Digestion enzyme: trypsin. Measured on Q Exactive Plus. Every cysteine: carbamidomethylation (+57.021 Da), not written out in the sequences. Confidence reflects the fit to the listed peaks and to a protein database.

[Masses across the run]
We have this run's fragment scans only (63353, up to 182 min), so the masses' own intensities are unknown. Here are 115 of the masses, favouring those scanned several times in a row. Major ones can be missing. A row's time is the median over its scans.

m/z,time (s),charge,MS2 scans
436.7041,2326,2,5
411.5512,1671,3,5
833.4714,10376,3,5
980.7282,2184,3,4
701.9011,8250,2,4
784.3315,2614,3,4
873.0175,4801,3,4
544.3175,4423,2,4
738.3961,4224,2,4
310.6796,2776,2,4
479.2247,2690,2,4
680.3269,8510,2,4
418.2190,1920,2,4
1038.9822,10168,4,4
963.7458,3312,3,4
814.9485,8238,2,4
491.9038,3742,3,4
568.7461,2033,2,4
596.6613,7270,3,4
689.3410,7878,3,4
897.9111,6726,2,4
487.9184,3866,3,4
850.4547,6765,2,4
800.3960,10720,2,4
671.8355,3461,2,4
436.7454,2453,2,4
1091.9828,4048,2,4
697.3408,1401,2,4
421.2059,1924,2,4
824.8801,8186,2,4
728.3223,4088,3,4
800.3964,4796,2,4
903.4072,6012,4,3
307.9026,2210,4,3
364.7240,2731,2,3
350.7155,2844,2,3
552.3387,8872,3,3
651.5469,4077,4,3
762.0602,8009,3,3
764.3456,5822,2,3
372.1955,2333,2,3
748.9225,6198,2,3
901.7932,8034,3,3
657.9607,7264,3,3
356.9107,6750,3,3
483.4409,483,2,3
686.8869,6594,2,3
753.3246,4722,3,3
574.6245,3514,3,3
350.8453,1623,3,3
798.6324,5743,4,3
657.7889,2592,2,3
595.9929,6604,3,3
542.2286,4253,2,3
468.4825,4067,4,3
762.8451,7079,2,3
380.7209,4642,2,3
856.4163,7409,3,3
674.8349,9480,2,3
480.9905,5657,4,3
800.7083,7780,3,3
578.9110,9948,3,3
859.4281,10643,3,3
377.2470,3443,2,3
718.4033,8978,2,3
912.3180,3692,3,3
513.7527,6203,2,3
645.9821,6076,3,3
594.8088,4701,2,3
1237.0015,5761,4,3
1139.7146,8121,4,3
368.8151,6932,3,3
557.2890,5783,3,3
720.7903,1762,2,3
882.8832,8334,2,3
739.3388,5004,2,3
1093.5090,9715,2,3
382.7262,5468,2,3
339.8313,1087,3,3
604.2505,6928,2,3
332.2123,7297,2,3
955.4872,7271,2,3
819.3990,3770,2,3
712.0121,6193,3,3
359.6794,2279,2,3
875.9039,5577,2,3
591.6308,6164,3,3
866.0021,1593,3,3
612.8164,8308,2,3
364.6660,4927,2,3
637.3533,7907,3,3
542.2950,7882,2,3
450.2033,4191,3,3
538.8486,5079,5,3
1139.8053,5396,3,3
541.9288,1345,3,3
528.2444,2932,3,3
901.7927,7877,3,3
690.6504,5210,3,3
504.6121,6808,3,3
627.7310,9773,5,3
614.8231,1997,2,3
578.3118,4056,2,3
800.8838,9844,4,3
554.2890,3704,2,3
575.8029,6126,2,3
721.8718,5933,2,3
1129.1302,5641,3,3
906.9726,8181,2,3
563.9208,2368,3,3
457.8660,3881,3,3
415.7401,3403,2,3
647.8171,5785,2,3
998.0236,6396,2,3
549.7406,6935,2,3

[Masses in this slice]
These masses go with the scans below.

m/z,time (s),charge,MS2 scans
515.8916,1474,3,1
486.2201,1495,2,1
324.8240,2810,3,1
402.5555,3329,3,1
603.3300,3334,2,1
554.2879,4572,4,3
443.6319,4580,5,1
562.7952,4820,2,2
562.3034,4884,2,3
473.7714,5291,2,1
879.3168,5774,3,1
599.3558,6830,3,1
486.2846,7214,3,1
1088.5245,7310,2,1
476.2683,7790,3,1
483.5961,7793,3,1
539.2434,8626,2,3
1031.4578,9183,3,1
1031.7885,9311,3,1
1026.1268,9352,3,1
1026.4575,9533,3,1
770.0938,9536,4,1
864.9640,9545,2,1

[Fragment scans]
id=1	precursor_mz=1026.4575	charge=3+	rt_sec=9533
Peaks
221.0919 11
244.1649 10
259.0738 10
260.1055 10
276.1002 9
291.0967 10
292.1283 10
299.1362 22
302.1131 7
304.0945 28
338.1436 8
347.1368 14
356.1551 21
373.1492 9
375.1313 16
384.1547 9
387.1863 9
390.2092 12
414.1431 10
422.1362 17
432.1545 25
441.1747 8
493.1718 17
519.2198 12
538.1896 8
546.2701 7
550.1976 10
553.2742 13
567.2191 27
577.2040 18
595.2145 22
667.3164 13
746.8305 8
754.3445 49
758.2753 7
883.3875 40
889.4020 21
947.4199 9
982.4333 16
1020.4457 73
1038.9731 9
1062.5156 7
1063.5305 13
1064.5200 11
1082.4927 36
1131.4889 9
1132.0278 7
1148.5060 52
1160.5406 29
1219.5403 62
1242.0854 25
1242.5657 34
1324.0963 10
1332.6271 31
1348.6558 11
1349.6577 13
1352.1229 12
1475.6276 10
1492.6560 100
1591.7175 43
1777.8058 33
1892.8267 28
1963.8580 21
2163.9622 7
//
Peptide: N(deam)GMAGYYGVSLADWVCLAQHESNYNTR (confidence 98%)
Fragment assignments:
* 390.21 = y3
* 553.27 = y4
* 667.32 = y5
* 754.34 = y6
* 883.39 = y7
* 1020.45 = y8
* 1148.51 = y9
* 1219.54 = y10
* 1332.63 = y11
* 1492.66 = y12
* 746.83 = y12^2+
* 1591.72 = y13
* 1777.81 = y14
* 889.40 = y14^2+
* 1892.83 = y15
* 1963.86 = y16
* 982.43 = y16^2+
* 1038.97 = y17^2+
* 2163.96 = y18
* 1082.49 = y18^2+
* 1132.03 = y19^2+
* 1160.54 = y20^2+
* 1242.09 = y21^2+
* 1352.12 = y23^2+
* 304.09 = b3
* 375.13 = b4
* 432.15 = b5
* 595.21 = b6
* 758.28 = b7
* 1131.49 = y9-17
* 1475.63 = y12-17
* 414.14 = b5-18
* 577.20 = b6-18
* 276.10 = a3
* 347.14 = a4
* 567.22 = a6
* 221.09 = GY internal
* 260.11 = VC internal
* 292.13 = AGY internal
* 302.11 = DW internal
* 373.15 = ADW internal
* 384.15 = GYY internal
* 387.19 = SLAD internal
* 441.17 = GYYG internal

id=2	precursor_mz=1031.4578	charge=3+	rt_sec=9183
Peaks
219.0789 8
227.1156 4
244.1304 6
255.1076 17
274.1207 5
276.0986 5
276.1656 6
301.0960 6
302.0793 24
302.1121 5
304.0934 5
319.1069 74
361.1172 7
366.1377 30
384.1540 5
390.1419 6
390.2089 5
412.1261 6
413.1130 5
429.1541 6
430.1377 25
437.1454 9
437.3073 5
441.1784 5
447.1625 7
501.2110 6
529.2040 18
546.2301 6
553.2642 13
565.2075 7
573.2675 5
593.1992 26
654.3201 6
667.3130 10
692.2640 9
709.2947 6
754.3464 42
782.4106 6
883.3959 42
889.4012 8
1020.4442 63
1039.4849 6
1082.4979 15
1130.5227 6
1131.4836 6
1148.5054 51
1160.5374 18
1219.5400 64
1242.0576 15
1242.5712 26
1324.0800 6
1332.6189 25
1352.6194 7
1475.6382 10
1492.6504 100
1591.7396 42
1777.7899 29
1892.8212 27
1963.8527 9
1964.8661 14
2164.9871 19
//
Relative to scan 1, this peptide measures about 15.00 Da heavier. The peaks in common include scan 1's y13, y14, y14^2+, y15, y16, y18^2+, y20^2+ and y21^2+. Shifted by that mass: that scan's b4 to 390.14, b5 to 447.16.
Peptide: NGM(ox)AGYYGVSLADWVCLAQHESNYNTR (confidence 99%)
Fragment assignments:
* 276.17 = y2
* 390.21 = y3
* 553.26 = y4
* 667.31 = y5
* 754.35 = y6
* 883.40 = y7
* 1020.44 = y8
* 1148.51 = y9
* 1219.54 = y10
* 1332.62 = y11
* 1492.65 = y12
* 1591.74 = y13
* 1777.79 = y14
* 889.40 = y14^2+
* 1892.82 = y15
* 1963.85 = y16
* 1082.50 = y18^2+
* 1160.54 = y20^2+
* 1242.06 = y21^2+
* 319.11 = b3
* 390.14 = b4
* 447.16 = b5
* 1131.48 = y9-17
* 1475.64 = y12-17
* 255.11 = b3-64
* 301.10 = b3-18
* 302.08 = b3-17
* 429.15 = b5-18
* 430.14 = b5-17
* 546.23 = b6-64
* 593.20 = b6-17
* 709.29 = b7-64
* 219.08 = M(ox)A internal
* 244.13 = GVS internal
* 274.12 = CL internal
* 276.10 = GM(ox)A internal
* 302.11 = DW internal
* 384.15 = GYY internal
* 441.18 = GYYG internal
* 1964.87 = y16 isotope

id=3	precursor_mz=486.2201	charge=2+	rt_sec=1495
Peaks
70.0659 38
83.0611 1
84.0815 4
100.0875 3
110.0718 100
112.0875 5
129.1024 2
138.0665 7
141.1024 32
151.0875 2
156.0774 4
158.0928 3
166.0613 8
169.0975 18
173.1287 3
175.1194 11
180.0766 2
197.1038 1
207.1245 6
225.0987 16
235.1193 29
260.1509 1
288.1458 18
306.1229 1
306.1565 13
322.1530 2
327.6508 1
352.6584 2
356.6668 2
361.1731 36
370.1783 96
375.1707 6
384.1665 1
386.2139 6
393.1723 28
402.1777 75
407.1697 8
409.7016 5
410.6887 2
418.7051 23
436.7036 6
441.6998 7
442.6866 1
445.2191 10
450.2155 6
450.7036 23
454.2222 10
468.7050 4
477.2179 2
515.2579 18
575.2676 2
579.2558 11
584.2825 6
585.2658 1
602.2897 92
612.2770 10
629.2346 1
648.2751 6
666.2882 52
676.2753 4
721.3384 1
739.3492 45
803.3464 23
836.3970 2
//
Peptide: APHSEQM(ox)R (confidence 99%)
Fragment assignments:
* 175.12 = y1
* 322.15 = y2
* 450.22 = y3
* 579.26 = y4
* 666.29 = y5
* 803.35 = y6
* 402.18 = y6^2+
* 450.70 = y7^2+
* 169.10 = b2
* 306.16 = b3
* 158.09 = y1-17
* 386.21 = y3-64
* 515.26 = y4-64
* 602.29 = y5-64
* 648.28 = y5-18
* 739.35 = y6-64
* 370.18 = y6-64^2+
* 393.17 = y6-18^2+
* 836.40 = y7-64
* 418.71 = y7-64^2+
* 441.70 = y7-18^2+
* 151.09 = b2-18
* 288.15 = b3-18
* 141.10 = a2
* 454.22 = parent-64^2+
* 477.22 = parent-18^2+
* 197.10 = HS-28 internal
* 207.12 = PH-28 internal
* 225.10 = HS internal
* 235.12 = PH internal
* 70.07 = Imm-P
* 110.07 = Imm-H
* 112.09 = Imm-R-17

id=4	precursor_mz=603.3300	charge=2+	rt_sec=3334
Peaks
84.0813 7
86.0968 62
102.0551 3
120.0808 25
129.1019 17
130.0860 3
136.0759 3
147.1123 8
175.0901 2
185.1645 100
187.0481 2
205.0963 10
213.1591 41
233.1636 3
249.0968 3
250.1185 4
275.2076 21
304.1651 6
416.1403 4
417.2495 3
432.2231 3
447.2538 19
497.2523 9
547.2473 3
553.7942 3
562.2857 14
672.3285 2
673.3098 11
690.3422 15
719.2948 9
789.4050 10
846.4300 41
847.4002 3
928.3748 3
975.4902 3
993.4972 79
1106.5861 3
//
Peptide: VIFGVQDGDKK (confidence 99%)
Fragment assignments:
* 147.11 = y1
* 275.21 = y2
* 447.25 = y4
* 562.29 = y5
* 690.34 = y6
* 789.41 = y7
* 846.43 = y8
* 993.50 = y9
* 497.25 = y9^2+
* 1106.59 = y10
* 553.79 = y10^2+
* 213.16 = b2
* 417.25 = b4
* 129.10 = y1-18
* 130.09 = y1-17
* 672.33 = y6-18
* 673.31 = y6-17
* 975.49 = y9-18
* 185.16 = a2
* 205.10 = FG internal
* 304.17 = FGV internal
* 416.14 = QDGD internal
* 432.22 = FGVQ internal
* 84.08 = Imm-K-17
* 86.10 = Imm-L/I
* 120.08 = Imm-F

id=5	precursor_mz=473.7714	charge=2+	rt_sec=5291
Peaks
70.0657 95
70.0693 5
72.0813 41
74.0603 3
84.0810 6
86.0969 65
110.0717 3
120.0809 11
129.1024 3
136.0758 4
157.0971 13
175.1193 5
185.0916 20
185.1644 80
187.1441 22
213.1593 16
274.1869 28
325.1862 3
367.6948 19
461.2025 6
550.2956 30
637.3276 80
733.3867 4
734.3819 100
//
Peptide: VLPSFEVR (confidence 99%)
Fragment assignments:
* 175.12 = y1
* 274.19 = y2
* 550.30 = y4
* 637.33 = y5
* 734.38 = y6
* 367.69 = y6^2+
* 213.16 = b2
* 185.16 = a2
* 157.10 = PS-28 internal
* 185.09 = PS internal
* 461.20 = PSFE internal
* 70.07 = Imm-P
* 72.08 = Imm-V
* 86.10 = Imm-L/I
* 120.08 = Imm-F

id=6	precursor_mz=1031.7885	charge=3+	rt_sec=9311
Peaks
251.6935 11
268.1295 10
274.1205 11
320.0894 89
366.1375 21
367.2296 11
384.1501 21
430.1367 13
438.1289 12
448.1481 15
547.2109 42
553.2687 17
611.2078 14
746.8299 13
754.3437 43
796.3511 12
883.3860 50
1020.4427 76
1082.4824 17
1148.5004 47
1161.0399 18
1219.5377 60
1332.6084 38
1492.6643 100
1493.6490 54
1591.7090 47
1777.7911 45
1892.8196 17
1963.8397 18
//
Against scan 2, the neutral mass is about 0.99 Da heavier. Recurring here: scan 2's y10, y11, y12, y13, y14, y15, y16 and y18^2+. Moved by the same mass: that scan's b5 to 448.15.
Peptide: N(deam)GM(ox)AGYYGVSLADWVCLAQHESNYNTR (confidence 98%)
Fragment assignments:
* 553.27 = y4
* 754.34 = y6
* 883.39 = y7
* 1020.44 = y8
* 1148.50 = y9
* 1219.54 = y10
* 1332.61 = y11
* 1492.66 = y12
* 746.83 = y12^2+
* 1591.71 = y13
* 1777.79 = y14
* 1892.82 = y15
* 1963.84 = y16
* 1082.48 = y18^2+
* 320.09 = b3
* 448.15 = b5
* 611.21 = b6
* 268.13 = y4-18^2+
* 384.15 = b5-64
* 430.14 = b5-18
* 547.21 = b6-64
* 274.12 = CL internal

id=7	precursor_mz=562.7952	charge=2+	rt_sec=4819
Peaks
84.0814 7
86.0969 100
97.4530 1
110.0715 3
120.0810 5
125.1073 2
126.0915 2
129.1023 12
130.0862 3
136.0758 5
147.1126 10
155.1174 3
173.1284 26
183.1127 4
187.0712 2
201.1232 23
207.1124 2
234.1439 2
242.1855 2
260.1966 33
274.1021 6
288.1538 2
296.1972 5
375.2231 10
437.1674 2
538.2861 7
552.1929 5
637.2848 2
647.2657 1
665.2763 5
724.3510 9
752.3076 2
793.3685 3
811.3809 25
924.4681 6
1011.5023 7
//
Peptide: LSISGEYN(deam)LK (confidence 99%)
Fragment assignments:
* 147.11 = y1
* 260.20 = y2
* 375.22 = y3
* 538.29 = y4
* 724.35 = y6
* 811.38 = y7
* 924.47 = y8
* 1011.50 = y9
* 201.12 = b2
* 129.10 = y1-18
* 130.09 = y1-17
* 242.19 = y2-18
* 793.37 = y7-18
* 183.11 = b2-18
* 296.20 = b3-18
* 173.13 = a2
* 187.07 = GE internal
* 274.10 = SGE internal
* 288.15 = SIS internal
* 437.17 = SGEY internal
* 84.08 = Imm-K-17
* 86.10 = Imm-L/I
* 136.08 = Imm-Y

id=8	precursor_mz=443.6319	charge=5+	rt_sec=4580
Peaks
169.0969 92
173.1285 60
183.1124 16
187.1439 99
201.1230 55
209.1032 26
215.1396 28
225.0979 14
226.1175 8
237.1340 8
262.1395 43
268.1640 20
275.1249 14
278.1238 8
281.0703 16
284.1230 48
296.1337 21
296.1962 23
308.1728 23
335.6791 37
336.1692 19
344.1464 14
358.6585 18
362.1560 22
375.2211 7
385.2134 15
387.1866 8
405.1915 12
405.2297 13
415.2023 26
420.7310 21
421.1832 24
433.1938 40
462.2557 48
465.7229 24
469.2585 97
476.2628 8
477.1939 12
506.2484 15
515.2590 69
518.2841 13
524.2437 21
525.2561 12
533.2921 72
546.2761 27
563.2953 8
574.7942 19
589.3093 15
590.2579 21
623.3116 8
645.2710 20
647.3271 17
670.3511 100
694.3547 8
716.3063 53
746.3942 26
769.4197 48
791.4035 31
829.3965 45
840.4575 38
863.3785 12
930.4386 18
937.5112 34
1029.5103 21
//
Peptide: VTLASHHPADFTPAVHASLDK (confidence 99%)
Fragment assignments:
* 262.14 = y2
* 375.22 = y3
* 462.26 = y4
* 533.29 = y5
* 670.35 = y6
* 335.68 = y6^2+
* 769.42 = y7
* 385.21 = y7^2+
* 840.46 = y8
* 420.73 = y8^2+
* 937.51 = y9
* 469.26 = y9^2+
* 201.12 = b2
* 746.39 = b7
* 1029.51 = b10
* 515.26 = b10^2+
* 183.11 = b2-18
* 296.20 = b3-18
* 506.25 = b10-18^2+
* 173.13 = a2
* 169.10 = PA internal
* 187.14 = TL-28 internal
* 209.10 = HA internal
* 215.14 = TL internal
* 225.10 = SH internal
* 237.13 = VH internal
* 268.16 = PAV internal
* 275.12 = HH internal
* 278.12 = ASH-18 internal
* 284.12 = PAD internal
* 296.13 = ASH internal
* 308.17 = AVH internal
* 344.15 = SHH-18 internal
* 362.16 = SHH internal
* 387.19 = ASLD internal
* 421.18 = HPAD internal
* 433.19 = ASHH internal
* 476.26 = PAVHA internal
* 563.30 = PAVHAS internal

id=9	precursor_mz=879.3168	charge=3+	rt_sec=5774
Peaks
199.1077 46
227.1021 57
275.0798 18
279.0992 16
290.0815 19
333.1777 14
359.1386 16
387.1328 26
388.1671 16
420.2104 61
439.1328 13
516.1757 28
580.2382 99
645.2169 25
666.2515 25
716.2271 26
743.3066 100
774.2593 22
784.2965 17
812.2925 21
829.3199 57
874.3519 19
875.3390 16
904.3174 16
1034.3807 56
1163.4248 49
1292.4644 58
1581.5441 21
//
Peptide: YDYCNIPECEEECMYCSGEK (confidence 99%)
Fragment assignments:
* 333.18 = y3
* 420.21 = y4
* 580.24 = y5
* 743.31 = y6
* 874.35 = y7
* 1034.38 = y8
* 1163.42 = y9
* 1292.46 = y10
* 1581.54 = y12
* 904.32 = y14^2+
* 279.10 = b2
* 716.23 = b5
* 829.32 = b6
* 812.29 = b6-17
* 199.11 = PE-28 internal
* 227.10 = PE internal
* 275.08 = CN internal
* 290.08 = EC internal
* 387.13 = PEC internal
* 388.17 = CNI internal
* 439.13 = DYC internal
* 516.18 = PECE internal
* 645.22 = PECEE internal
* 774.26 = PECEEE internal

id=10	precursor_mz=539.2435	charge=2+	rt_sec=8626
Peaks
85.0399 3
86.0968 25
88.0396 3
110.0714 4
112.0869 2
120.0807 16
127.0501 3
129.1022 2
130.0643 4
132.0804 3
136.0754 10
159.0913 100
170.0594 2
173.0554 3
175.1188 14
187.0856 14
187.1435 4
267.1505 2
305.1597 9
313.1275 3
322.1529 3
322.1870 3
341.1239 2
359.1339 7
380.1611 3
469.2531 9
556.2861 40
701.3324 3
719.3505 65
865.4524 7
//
Peptide: DGWYSFFR (confidence 99%)
Fragment assignments:
* 175.12 = y1
* 322.19 = y2
* 469.25 = y3
* 556.29 = y4
* 719.35 = y5
* 173.06 = b2
* 359.13 = b3
* 305.16 = y2-17
* 701.33 = y5-18
* 341.12 = b3-18
* 88.04 = a1
* 112.09 = Imm-R-17
* 120.08 = Imm-F
* 136.08 = Imm-Y
* 159.09 = Imm-W

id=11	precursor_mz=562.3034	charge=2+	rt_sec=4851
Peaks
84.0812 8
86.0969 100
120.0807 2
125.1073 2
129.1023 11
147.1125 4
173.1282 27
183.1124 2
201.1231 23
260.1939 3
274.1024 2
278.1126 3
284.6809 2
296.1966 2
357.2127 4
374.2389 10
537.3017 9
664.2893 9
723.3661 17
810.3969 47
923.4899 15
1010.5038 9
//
Against scan 7, the neutral mass is about 0.98 Da lighter. The peaks in common include that scan's b2, y1 and y2. Shifted by that mass: that scan's y3 to 374.24, y4 to 537.30, y6 to 723.37, y7 to 810.40, y9 to 1010.50.
Peptide: LSISGEYNLK (confidence 99%)
Fragment assignments:
* 147.11 = y1
* 260.19 = y2
* 374.24 = y3
* 537.30 = y4
* 723.37 = y6
* 810.40 = y7
* 1010.50 = y9
* 201.12 = b2
* 129.10 = y1-18
* 357.21 = y3-17
* 183.11 = b2-18
* 296.20 = b3-18
* 173.13 = a2
* 274.10 = SGE internal
* 278.11 = YN internal
* 84.08 = Imm-K-17
* 86.10 = Imm-L/I

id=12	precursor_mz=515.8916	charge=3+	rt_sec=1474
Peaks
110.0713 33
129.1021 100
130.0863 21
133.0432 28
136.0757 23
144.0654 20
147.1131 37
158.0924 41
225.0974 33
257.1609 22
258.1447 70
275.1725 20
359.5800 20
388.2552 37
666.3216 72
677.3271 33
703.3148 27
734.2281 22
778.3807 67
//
Peptide: NASHNEDTCEIQK (confidence 90%)
Fragment assignments:
* 147.11 = y1
* 275.17 = y2
* 388.26 = y3
* 677.33 = y5
* 778.38 = y6
* 129.10 = y1-18
* 130.09 = y1-17
* 257.16 = y2-18
* 258.14 = y2-17
* 158.09 = a2
* 225.10 = SH internal
* 110.07 = Imm-H
* 133.04 = Imm-C(cam)

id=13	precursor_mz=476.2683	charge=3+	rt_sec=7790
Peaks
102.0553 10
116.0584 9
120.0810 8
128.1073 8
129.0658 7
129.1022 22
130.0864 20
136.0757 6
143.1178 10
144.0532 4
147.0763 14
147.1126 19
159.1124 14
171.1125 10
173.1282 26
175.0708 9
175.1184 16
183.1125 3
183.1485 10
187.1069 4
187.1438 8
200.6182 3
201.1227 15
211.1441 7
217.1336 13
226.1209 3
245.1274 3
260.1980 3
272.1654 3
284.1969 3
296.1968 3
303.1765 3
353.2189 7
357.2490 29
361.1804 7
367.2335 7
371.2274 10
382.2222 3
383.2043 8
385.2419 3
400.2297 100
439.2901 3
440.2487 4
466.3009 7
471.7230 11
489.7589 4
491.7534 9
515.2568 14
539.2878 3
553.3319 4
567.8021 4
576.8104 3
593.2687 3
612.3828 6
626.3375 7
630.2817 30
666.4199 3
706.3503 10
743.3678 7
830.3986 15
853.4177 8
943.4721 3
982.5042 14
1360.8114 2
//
Peptide: VTIGLLSLDDPQR (confidence 99%)
Fragment assignments:
* 175.12 = y1
* 303.18 = y2
* 400.23 = y3
* 200.62 = y3^2+
* 515.26 = y4
* 630.28 = y5
* 743.37 = y6
* 830.40 = y7
* 201.12 = b2
* 371.23 = b4
* 383.20 = y3-17
* 183.11 = b2-18
* 296.20 = b3-18
* 353.22 = b4-18
* 466.30 = b5-18
* 666.42 = b7-18
* 173.13 = a2
* 143.12 = IG-28 internal
* 171.11 = IG internal
* 284.20 = IGL internal
* 385.24 = TIGL internal

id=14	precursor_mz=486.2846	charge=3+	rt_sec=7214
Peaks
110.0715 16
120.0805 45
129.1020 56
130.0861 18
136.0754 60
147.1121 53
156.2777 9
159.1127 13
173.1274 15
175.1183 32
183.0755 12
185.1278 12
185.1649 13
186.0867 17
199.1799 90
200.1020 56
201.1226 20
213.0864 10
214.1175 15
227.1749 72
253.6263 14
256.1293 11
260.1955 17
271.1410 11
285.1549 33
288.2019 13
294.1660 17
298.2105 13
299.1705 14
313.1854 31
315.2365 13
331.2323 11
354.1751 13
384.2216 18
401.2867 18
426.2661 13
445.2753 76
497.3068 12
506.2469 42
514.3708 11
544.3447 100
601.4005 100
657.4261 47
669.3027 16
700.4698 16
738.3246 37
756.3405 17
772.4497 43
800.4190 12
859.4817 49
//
Peptide: ILAQATSDLVNAIK (confidence 99%)
Fragment assignments:
* 147.11 = y1
* 260.20 = y2
* 331.23 = y3
* 445.28 = y4
* 544.34 = y5
* 657.43 = y6
* 772.45 = y7
* 859.48 = y8
* 227.17 = b2
* 298.21 = b3
* 426.27 = b4
* 497.31 = b5
* 800.42 = b8
* 129.10 = y1-18
* 130.09 = y1-17
* 199.18 = a2
* 185.13 = LA internal
* 186.09 = NA internal
* 200.10 = AQ internal
* 214.12 = VN internal
* 271.14 = AQA internal
* 285.15 = VNA internal
* 299.17 = NAI internal
* 313.19 = LAQ internal
* 384.22 = LAQA internal

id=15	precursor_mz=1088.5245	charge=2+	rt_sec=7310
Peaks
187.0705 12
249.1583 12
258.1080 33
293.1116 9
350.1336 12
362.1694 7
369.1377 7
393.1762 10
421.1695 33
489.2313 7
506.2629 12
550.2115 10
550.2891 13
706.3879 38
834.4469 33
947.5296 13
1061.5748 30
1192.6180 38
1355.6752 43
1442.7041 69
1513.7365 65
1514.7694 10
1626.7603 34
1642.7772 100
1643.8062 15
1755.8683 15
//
Peptide: AGEYIEASYMNLQRPYTVA (confidence 99%)
Fragment assignments:
* 550.29 = y5
* 706.39 = y6
* 834.45 = y7
* 947.53 = y8
* 1061.57 = y9
* 1192.62 = y10
* 1355.68 = y11
* 1442.70 = y12
* 1513.74 = y13
* 1642.78 = y14
* 1755.87 = y15
* 258.11 = b3
* 421.17 = b4
* 1626.76 = b14
* 393.18 = a4
* 187.07 = GE internal
* 293.11 = EY internal
* 350.13 = GEY internal
* 362.17 = PYT internal

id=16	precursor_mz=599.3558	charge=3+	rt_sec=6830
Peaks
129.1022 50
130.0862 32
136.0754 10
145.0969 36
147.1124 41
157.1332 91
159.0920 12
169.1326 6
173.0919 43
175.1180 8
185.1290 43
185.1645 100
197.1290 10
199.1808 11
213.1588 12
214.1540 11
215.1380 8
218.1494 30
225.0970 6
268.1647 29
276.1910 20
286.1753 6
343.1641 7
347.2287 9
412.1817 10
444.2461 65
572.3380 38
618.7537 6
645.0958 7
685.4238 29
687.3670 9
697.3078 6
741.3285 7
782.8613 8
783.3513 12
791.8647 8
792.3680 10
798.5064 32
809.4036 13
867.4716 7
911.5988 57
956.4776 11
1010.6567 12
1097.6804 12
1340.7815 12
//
Peptide: ALTAVDQSVLLLKPEAK (confidence 99%)
Fragment assignments:
* 147.11 = y1
* 218.15 = y2
* 444.25 = y4
* 572.34 = y5
* 685.42 = y6
* 798.51 = y7
* 911.60 = y8
* 1010.66 = y9
* 1097.68 = y10
* 1340.78 = y12
* 185.13 = b2
* 286.18 = b3
* 129.10 = y1-18
* 130.09 = y1-17
* 268.16 = b3-18
* 157.13 = a2
* 145.10 = TA-28 internal
* 173.09 = TA internal
* 185.16 = VL-28 internal
* 197.13 = LT-18 internal
* 213.16 = VL internal
* 215.14 = LT internal

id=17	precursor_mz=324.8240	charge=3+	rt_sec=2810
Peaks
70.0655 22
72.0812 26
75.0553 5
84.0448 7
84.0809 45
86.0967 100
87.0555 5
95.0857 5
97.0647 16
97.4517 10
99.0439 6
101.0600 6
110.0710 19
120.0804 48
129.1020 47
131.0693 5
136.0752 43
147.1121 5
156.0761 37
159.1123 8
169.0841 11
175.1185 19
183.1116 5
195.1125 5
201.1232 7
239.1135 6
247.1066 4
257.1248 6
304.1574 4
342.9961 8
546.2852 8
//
Peptide: unidentified

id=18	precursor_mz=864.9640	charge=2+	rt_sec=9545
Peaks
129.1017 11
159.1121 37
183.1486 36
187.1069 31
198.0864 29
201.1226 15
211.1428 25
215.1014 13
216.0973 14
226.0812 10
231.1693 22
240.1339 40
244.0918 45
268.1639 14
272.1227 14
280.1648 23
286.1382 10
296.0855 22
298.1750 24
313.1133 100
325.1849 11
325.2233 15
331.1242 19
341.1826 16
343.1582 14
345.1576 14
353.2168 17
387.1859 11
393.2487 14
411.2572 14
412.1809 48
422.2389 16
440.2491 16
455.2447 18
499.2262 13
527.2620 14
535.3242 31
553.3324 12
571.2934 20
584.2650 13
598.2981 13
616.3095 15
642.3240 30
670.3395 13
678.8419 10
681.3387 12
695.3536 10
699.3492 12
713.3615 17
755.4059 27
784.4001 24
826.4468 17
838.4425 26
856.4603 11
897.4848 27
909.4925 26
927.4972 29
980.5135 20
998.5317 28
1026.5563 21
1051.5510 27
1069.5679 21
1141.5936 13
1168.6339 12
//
Peptide: AAPLSLCALTAVDQSVL (confidence 99%)
Fragment assignments:
* 231.17 = y2
* 240.13 = b3
* 353.22 = b4
* 440.25 = b5
* 553.33 = b6
* 713.36 = b7
* 784.40 = b8
* 897.48 = b9
* 998.53 = b10
* 1069.57 = b11
* 1168.63 = b12
* 422.24 = b5-18
* 535.32 = b6-18
* 695.35 = b7-18
* 980.51 = b10-18
* 1051.55 = b11-18
* 325.22 = a4
* 280.16 = PLS-18 internal
* 286.14 = AVD internal
* 298.18 = PLS internal
* 313.11 = DQS-18 internal
* 331.12 = DQS internal
* 343.16 = VDQ internal
* 345.16 = LCA internal
* 387.19 = TAVD internal
* 411.26 = PLSL internal
* 571.29 = PLSLC internal
* 642.32 = PLSLCA internal

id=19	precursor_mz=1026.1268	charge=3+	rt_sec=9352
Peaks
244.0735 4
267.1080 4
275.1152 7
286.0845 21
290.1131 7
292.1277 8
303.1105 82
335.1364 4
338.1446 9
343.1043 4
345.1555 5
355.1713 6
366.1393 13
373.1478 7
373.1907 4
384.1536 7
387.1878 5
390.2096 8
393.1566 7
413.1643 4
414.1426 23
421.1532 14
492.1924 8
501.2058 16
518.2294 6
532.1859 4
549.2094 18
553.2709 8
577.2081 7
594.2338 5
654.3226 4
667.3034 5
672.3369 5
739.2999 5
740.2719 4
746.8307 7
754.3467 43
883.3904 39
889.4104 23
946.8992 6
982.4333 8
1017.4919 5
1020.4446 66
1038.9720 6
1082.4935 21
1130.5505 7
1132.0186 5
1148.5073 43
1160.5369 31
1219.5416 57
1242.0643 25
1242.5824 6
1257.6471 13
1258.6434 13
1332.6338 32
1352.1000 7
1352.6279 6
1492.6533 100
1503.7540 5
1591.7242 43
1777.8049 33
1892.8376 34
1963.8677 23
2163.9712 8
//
Compared with scan 1, the neutral mass is about 0.99 Da lighter. Shared peaks include that scan's y16^2+, y17^2+, y18, y18^2+, y19^2+, y20^2+, y21^2+ and y23^2+. Moved by the same mass: scan 1's b3 to 303.11, b6 to 594.23.
Peptide: NGMAGYYGVSLADWVCLAQHESNYNTR (confidence 99%)
Fragment assignments:
* 390.21 = y3
* 553.27 = y4
* 667.30 = y5
* 754.35 = y6
* 883.39 = y7
* 1020.44 = y8
* 1148.51 = y9
* 1219.54 = y10
* 1332.63 = y11
* 1492.65 = y12
* 746.83 = y12^2+
* 1591.72 = y13
* 1777.80 = y14
* 889.41 = y14^2+
* 1892.84 = y15
* 1963.87 = y16
* 982.43 = y16^2+
* 1038.97 = y17^2+
* 2163.97 = y18
* 1082.49 = y18^2+
* 1132.02 = y19^2+
* 1160.54 = y20^2+
* 1242.06 = y21^2+
* 1352.10 = y23^2+
* 303.11 = b3
* 594.23 = b6
* 286.08 = b3-17
* 413.16 = b5-18
* 414.14 = b5-17
* 577.21 = b6-17
* 740.27 = b7-17
* 275.12 = a3
* 267.11 = HE internal
* 292.13 = AGY internal
* 345.16 = CLA internal
* 373.15 = ADW internal
* 373.19 = VCL internal
* 384.15 = GYY internal
* 387.19 = SLAD internal

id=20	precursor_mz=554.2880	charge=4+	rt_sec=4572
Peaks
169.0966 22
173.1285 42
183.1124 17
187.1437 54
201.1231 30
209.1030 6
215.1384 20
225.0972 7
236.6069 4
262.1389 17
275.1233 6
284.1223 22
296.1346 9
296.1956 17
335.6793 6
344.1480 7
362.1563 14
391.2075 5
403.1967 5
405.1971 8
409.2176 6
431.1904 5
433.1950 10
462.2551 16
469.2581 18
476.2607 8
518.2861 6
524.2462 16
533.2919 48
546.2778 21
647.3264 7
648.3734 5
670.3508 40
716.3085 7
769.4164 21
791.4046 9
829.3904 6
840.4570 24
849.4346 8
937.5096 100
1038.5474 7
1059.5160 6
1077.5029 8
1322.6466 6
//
Same neutral mass as scan 8, in a different charge state and at about the same time. The peaks in common include that scan's y4, y5, y6, y6^2+, y7, y8, y9 and y9^2+.
Peptide: VTLASHHPADFTPAVHASLDK (confidence 90%)
Fragment assignments:
* 262.14 = y2
* 462.26 = y4
* 533.29 = y5
* 670.35 = y6
* 335.68 = y6^2+
* 769.42 = y7
* 840.46 = y8
* 937.51 = y9
* 469.26 = y9^2+
* 1038.55 = y10
* 201.12 = b2
* 183.11 = b2-18
* 296.20 = b3-18
* 173.13 = a2
* 169.10 = PA internal
* 187.14 = TL-28 internal
* 209.10 = HA internal
* 215.14 = TL internal
* 225.10 = SH internal
* 275.12 = HH internal
* 284.12 = PAD internal
* 296.13 = ASH internal
* 344.15 = SHH-18 internal
* 362.16 = SHH internal
* 409.22 = LASH internal
* 431.19 = PADF internal
* 433.20 = ASHH internal
* 476.26 = PAVHA internal

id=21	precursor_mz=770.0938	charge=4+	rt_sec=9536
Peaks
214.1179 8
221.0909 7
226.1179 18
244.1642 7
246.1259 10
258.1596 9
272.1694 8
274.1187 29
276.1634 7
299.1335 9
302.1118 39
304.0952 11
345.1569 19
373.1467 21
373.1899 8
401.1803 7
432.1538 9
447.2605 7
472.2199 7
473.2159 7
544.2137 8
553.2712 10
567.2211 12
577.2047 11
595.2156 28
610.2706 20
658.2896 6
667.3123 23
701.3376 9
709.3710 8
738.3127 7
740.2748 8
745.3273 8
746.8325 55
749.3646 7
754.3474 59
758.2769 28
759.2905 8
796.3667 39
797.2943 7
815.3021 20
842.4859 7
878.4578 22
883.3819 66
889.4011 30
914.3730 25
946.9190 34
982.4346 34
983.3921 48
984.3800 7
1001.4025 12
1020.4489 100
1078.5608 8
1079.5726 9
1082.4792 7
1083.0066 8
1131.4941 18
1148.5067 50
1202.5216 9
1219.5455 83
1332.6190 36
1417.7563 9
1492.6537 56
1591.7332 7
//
The same neutral mass as scan 1, in a different charge state and at about the same time. Recurring here: scan 1's y10, y11, y12, y12^2+, y13, y14^2+, y16^2+ and y18^2+.
Peptide: N(deam)GMAGYYGVSLADWVCLAQHESNYNTR (confidence 95%)
Fragment assignments:
* 276.16 = y2
* 553.27 = y4
* 667.31 = y5
* 754.35 = y6
* 883.38 = y7
* 1020.45 = y8
* 1148.51 = y9
* 1219.55 = y10
* 610.27 = y10^2+
* 1332.62 = y11
* 1492.65 = y12
* 746.83 = y12^2+
* 1591.73 = y13
* 796.37 = y13^2+
* 889.40 = y14^2+
* 946.92 = y15^2+
* 982.43 = y16^2+
* 1082.48 = y18^2+
* 304.10 = b3
* 432.15 = b5
* 595.22 = b6
* 758.28 = b7
* 815.30 = b8
* 914.37 = b9
* 1001.40 = b10
* 258.16 = y2-18
* 1131.49 = y9-17
* 1202.52 = y10-17
* 738.31 = y12-17^2+
* 577.20 = b6-18
* 740.27 = b7-18
* 797.29 = b8-18
* 983.39 = b10-18
* 984.38 = b10-17
* 567.22 = a6
* 221.09 = GY internal
* 246.13 = CL-28 internal
* 274.12 = CL internal
* 302.11 = DW internal
* 345.16 = CLA internal
* 373.15 = ADW internal
* 373.19 = VCL internal
* 401.18 = DWV internal
* 472.22 = ADWV internal
* 473.22 = CLAQ internal

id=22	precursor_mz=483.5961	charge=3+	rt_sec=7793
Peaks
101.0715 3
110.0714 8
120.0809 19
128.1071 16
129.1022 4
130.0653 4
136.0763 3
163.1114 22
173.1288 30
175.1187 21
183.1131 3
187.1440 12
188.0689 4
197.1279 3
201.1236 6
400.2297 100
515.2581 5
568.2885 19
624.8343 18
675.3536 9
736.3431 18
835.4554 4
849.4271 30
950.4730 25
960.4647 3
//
Against scan 13, the neutral mass is about 21.98 Da heavier. Recurring here: scan 13's b2, y1, y3 and y4.
Peptide: VTIGLLSLDDPQR + a sodium ion in place of a proton (+21.982 Da) (site open) (confidence 90%)
Fragment assignments:
* 175.12 = y1
* 400.23 = y3
* 515.26 = y4
* 568.29 = y10^2+
* 624.83 = y11^2+
* 675.35 = y12^2+
* 201.12 = b2
* 183.11 = b2-18
* 173.13 = a2
* 101.07 = Imm-Q

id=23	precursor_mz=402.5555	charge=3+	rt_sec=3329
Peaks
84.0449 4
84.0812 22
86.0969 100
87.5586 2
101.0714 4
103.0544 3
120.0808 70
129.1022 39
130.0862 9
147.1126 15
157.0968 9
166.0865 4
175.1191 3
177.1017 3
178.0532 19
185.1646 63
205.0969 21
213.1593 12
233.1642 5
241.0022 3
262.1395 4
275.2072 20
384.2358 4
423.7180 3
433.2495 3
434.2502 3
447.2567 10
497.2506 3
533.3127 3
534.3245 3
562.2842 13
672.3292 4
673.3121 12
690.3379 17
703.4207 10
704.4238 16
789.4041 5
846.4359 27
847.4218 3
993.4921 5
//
Same neutral mass as scan 4, at another charge and at about the same time. Shared peaks include that scan's y2, y4, y5, y6, y7, y8, y9 and y9^2+.
Peptide: VIFGVQDGDKK (confidence 99%)
Fragment assignments:
* 147.11 = y1
* 275.21 = y2
* 447.26 = y4
* 562.28 = y5
* 690.34 = y6
* 789.40 = y7
* 846.44 = y8
* 423.72 = y8^2+
* 993.49 = y9
* 497.25 = y9^2+
* 213.16 = b2
* 129.10 = y1-18
* 130.09 = y1-17
* 672.33 = y6-18
* 673.31 = y6-17
* 185.16 = a2
* 157.10 = GV internal
* 177.10 = FG-28 internal
* 205.10 = FG internal
* 84.04 = Imm-Q-17
* 84.08 = Imm-K-17
* 86.10 = Imm-L/I
* 101.07 = Imm-Q
* 120.08 = Imm-F

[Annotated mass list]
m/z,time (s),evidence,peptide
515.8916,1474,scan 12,NASHNEDTCEIQK
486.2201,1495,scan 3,APHSEQM(ox)R
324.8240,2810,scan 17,unknown
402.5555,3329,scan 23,VIFGVQDGDKK
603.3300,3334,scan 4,VIFGVQDGDKK
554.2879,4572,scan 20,VTLASHHPADFTPAVHASLDK
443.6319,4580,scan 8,VTLASHHPADFTPAVHASLDK
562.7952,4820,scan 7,LSISGEYN(deam)LK
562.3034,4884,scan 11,LSISGEYNLK
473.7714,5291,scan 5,VLPSFEVR
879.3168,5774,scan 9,YDYCNIPECEEECMYCSGEK
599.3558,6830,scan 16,ALTAVDQSVLLLKPEAK
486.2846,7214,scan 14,ILAQATSDLVNAIK
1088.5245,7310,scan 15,AGEYIEASYMNLQRPYTVA
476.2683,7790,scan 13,VTIGLLSLDDPQR
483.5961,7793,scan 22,"VTIGLLSLDDPQR and a sodium ion in place of a proton (+21.982 Da), position not fixed by the fragments"
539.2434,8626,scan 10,DGWYSFFR
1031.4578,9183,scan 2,NGM(ox)AGYYGVSLADWVCLAQHESNYNTR
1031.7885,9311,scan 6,N(deam)GM(ox)AGYYGVSLADWVCLAQHESNYNTR
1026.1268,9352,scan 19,NGMAGYYGVSLADWVCLAQHESNYNTR
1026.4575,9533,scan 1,N(deam)GMAGYYGVSLADWVCLAQHESNYNTR
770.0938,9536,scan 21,N(deam)GMAGYYGVSLADWVCLAQHESNYNTR
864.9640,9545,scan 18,AAPLSLCALTAVDQSVL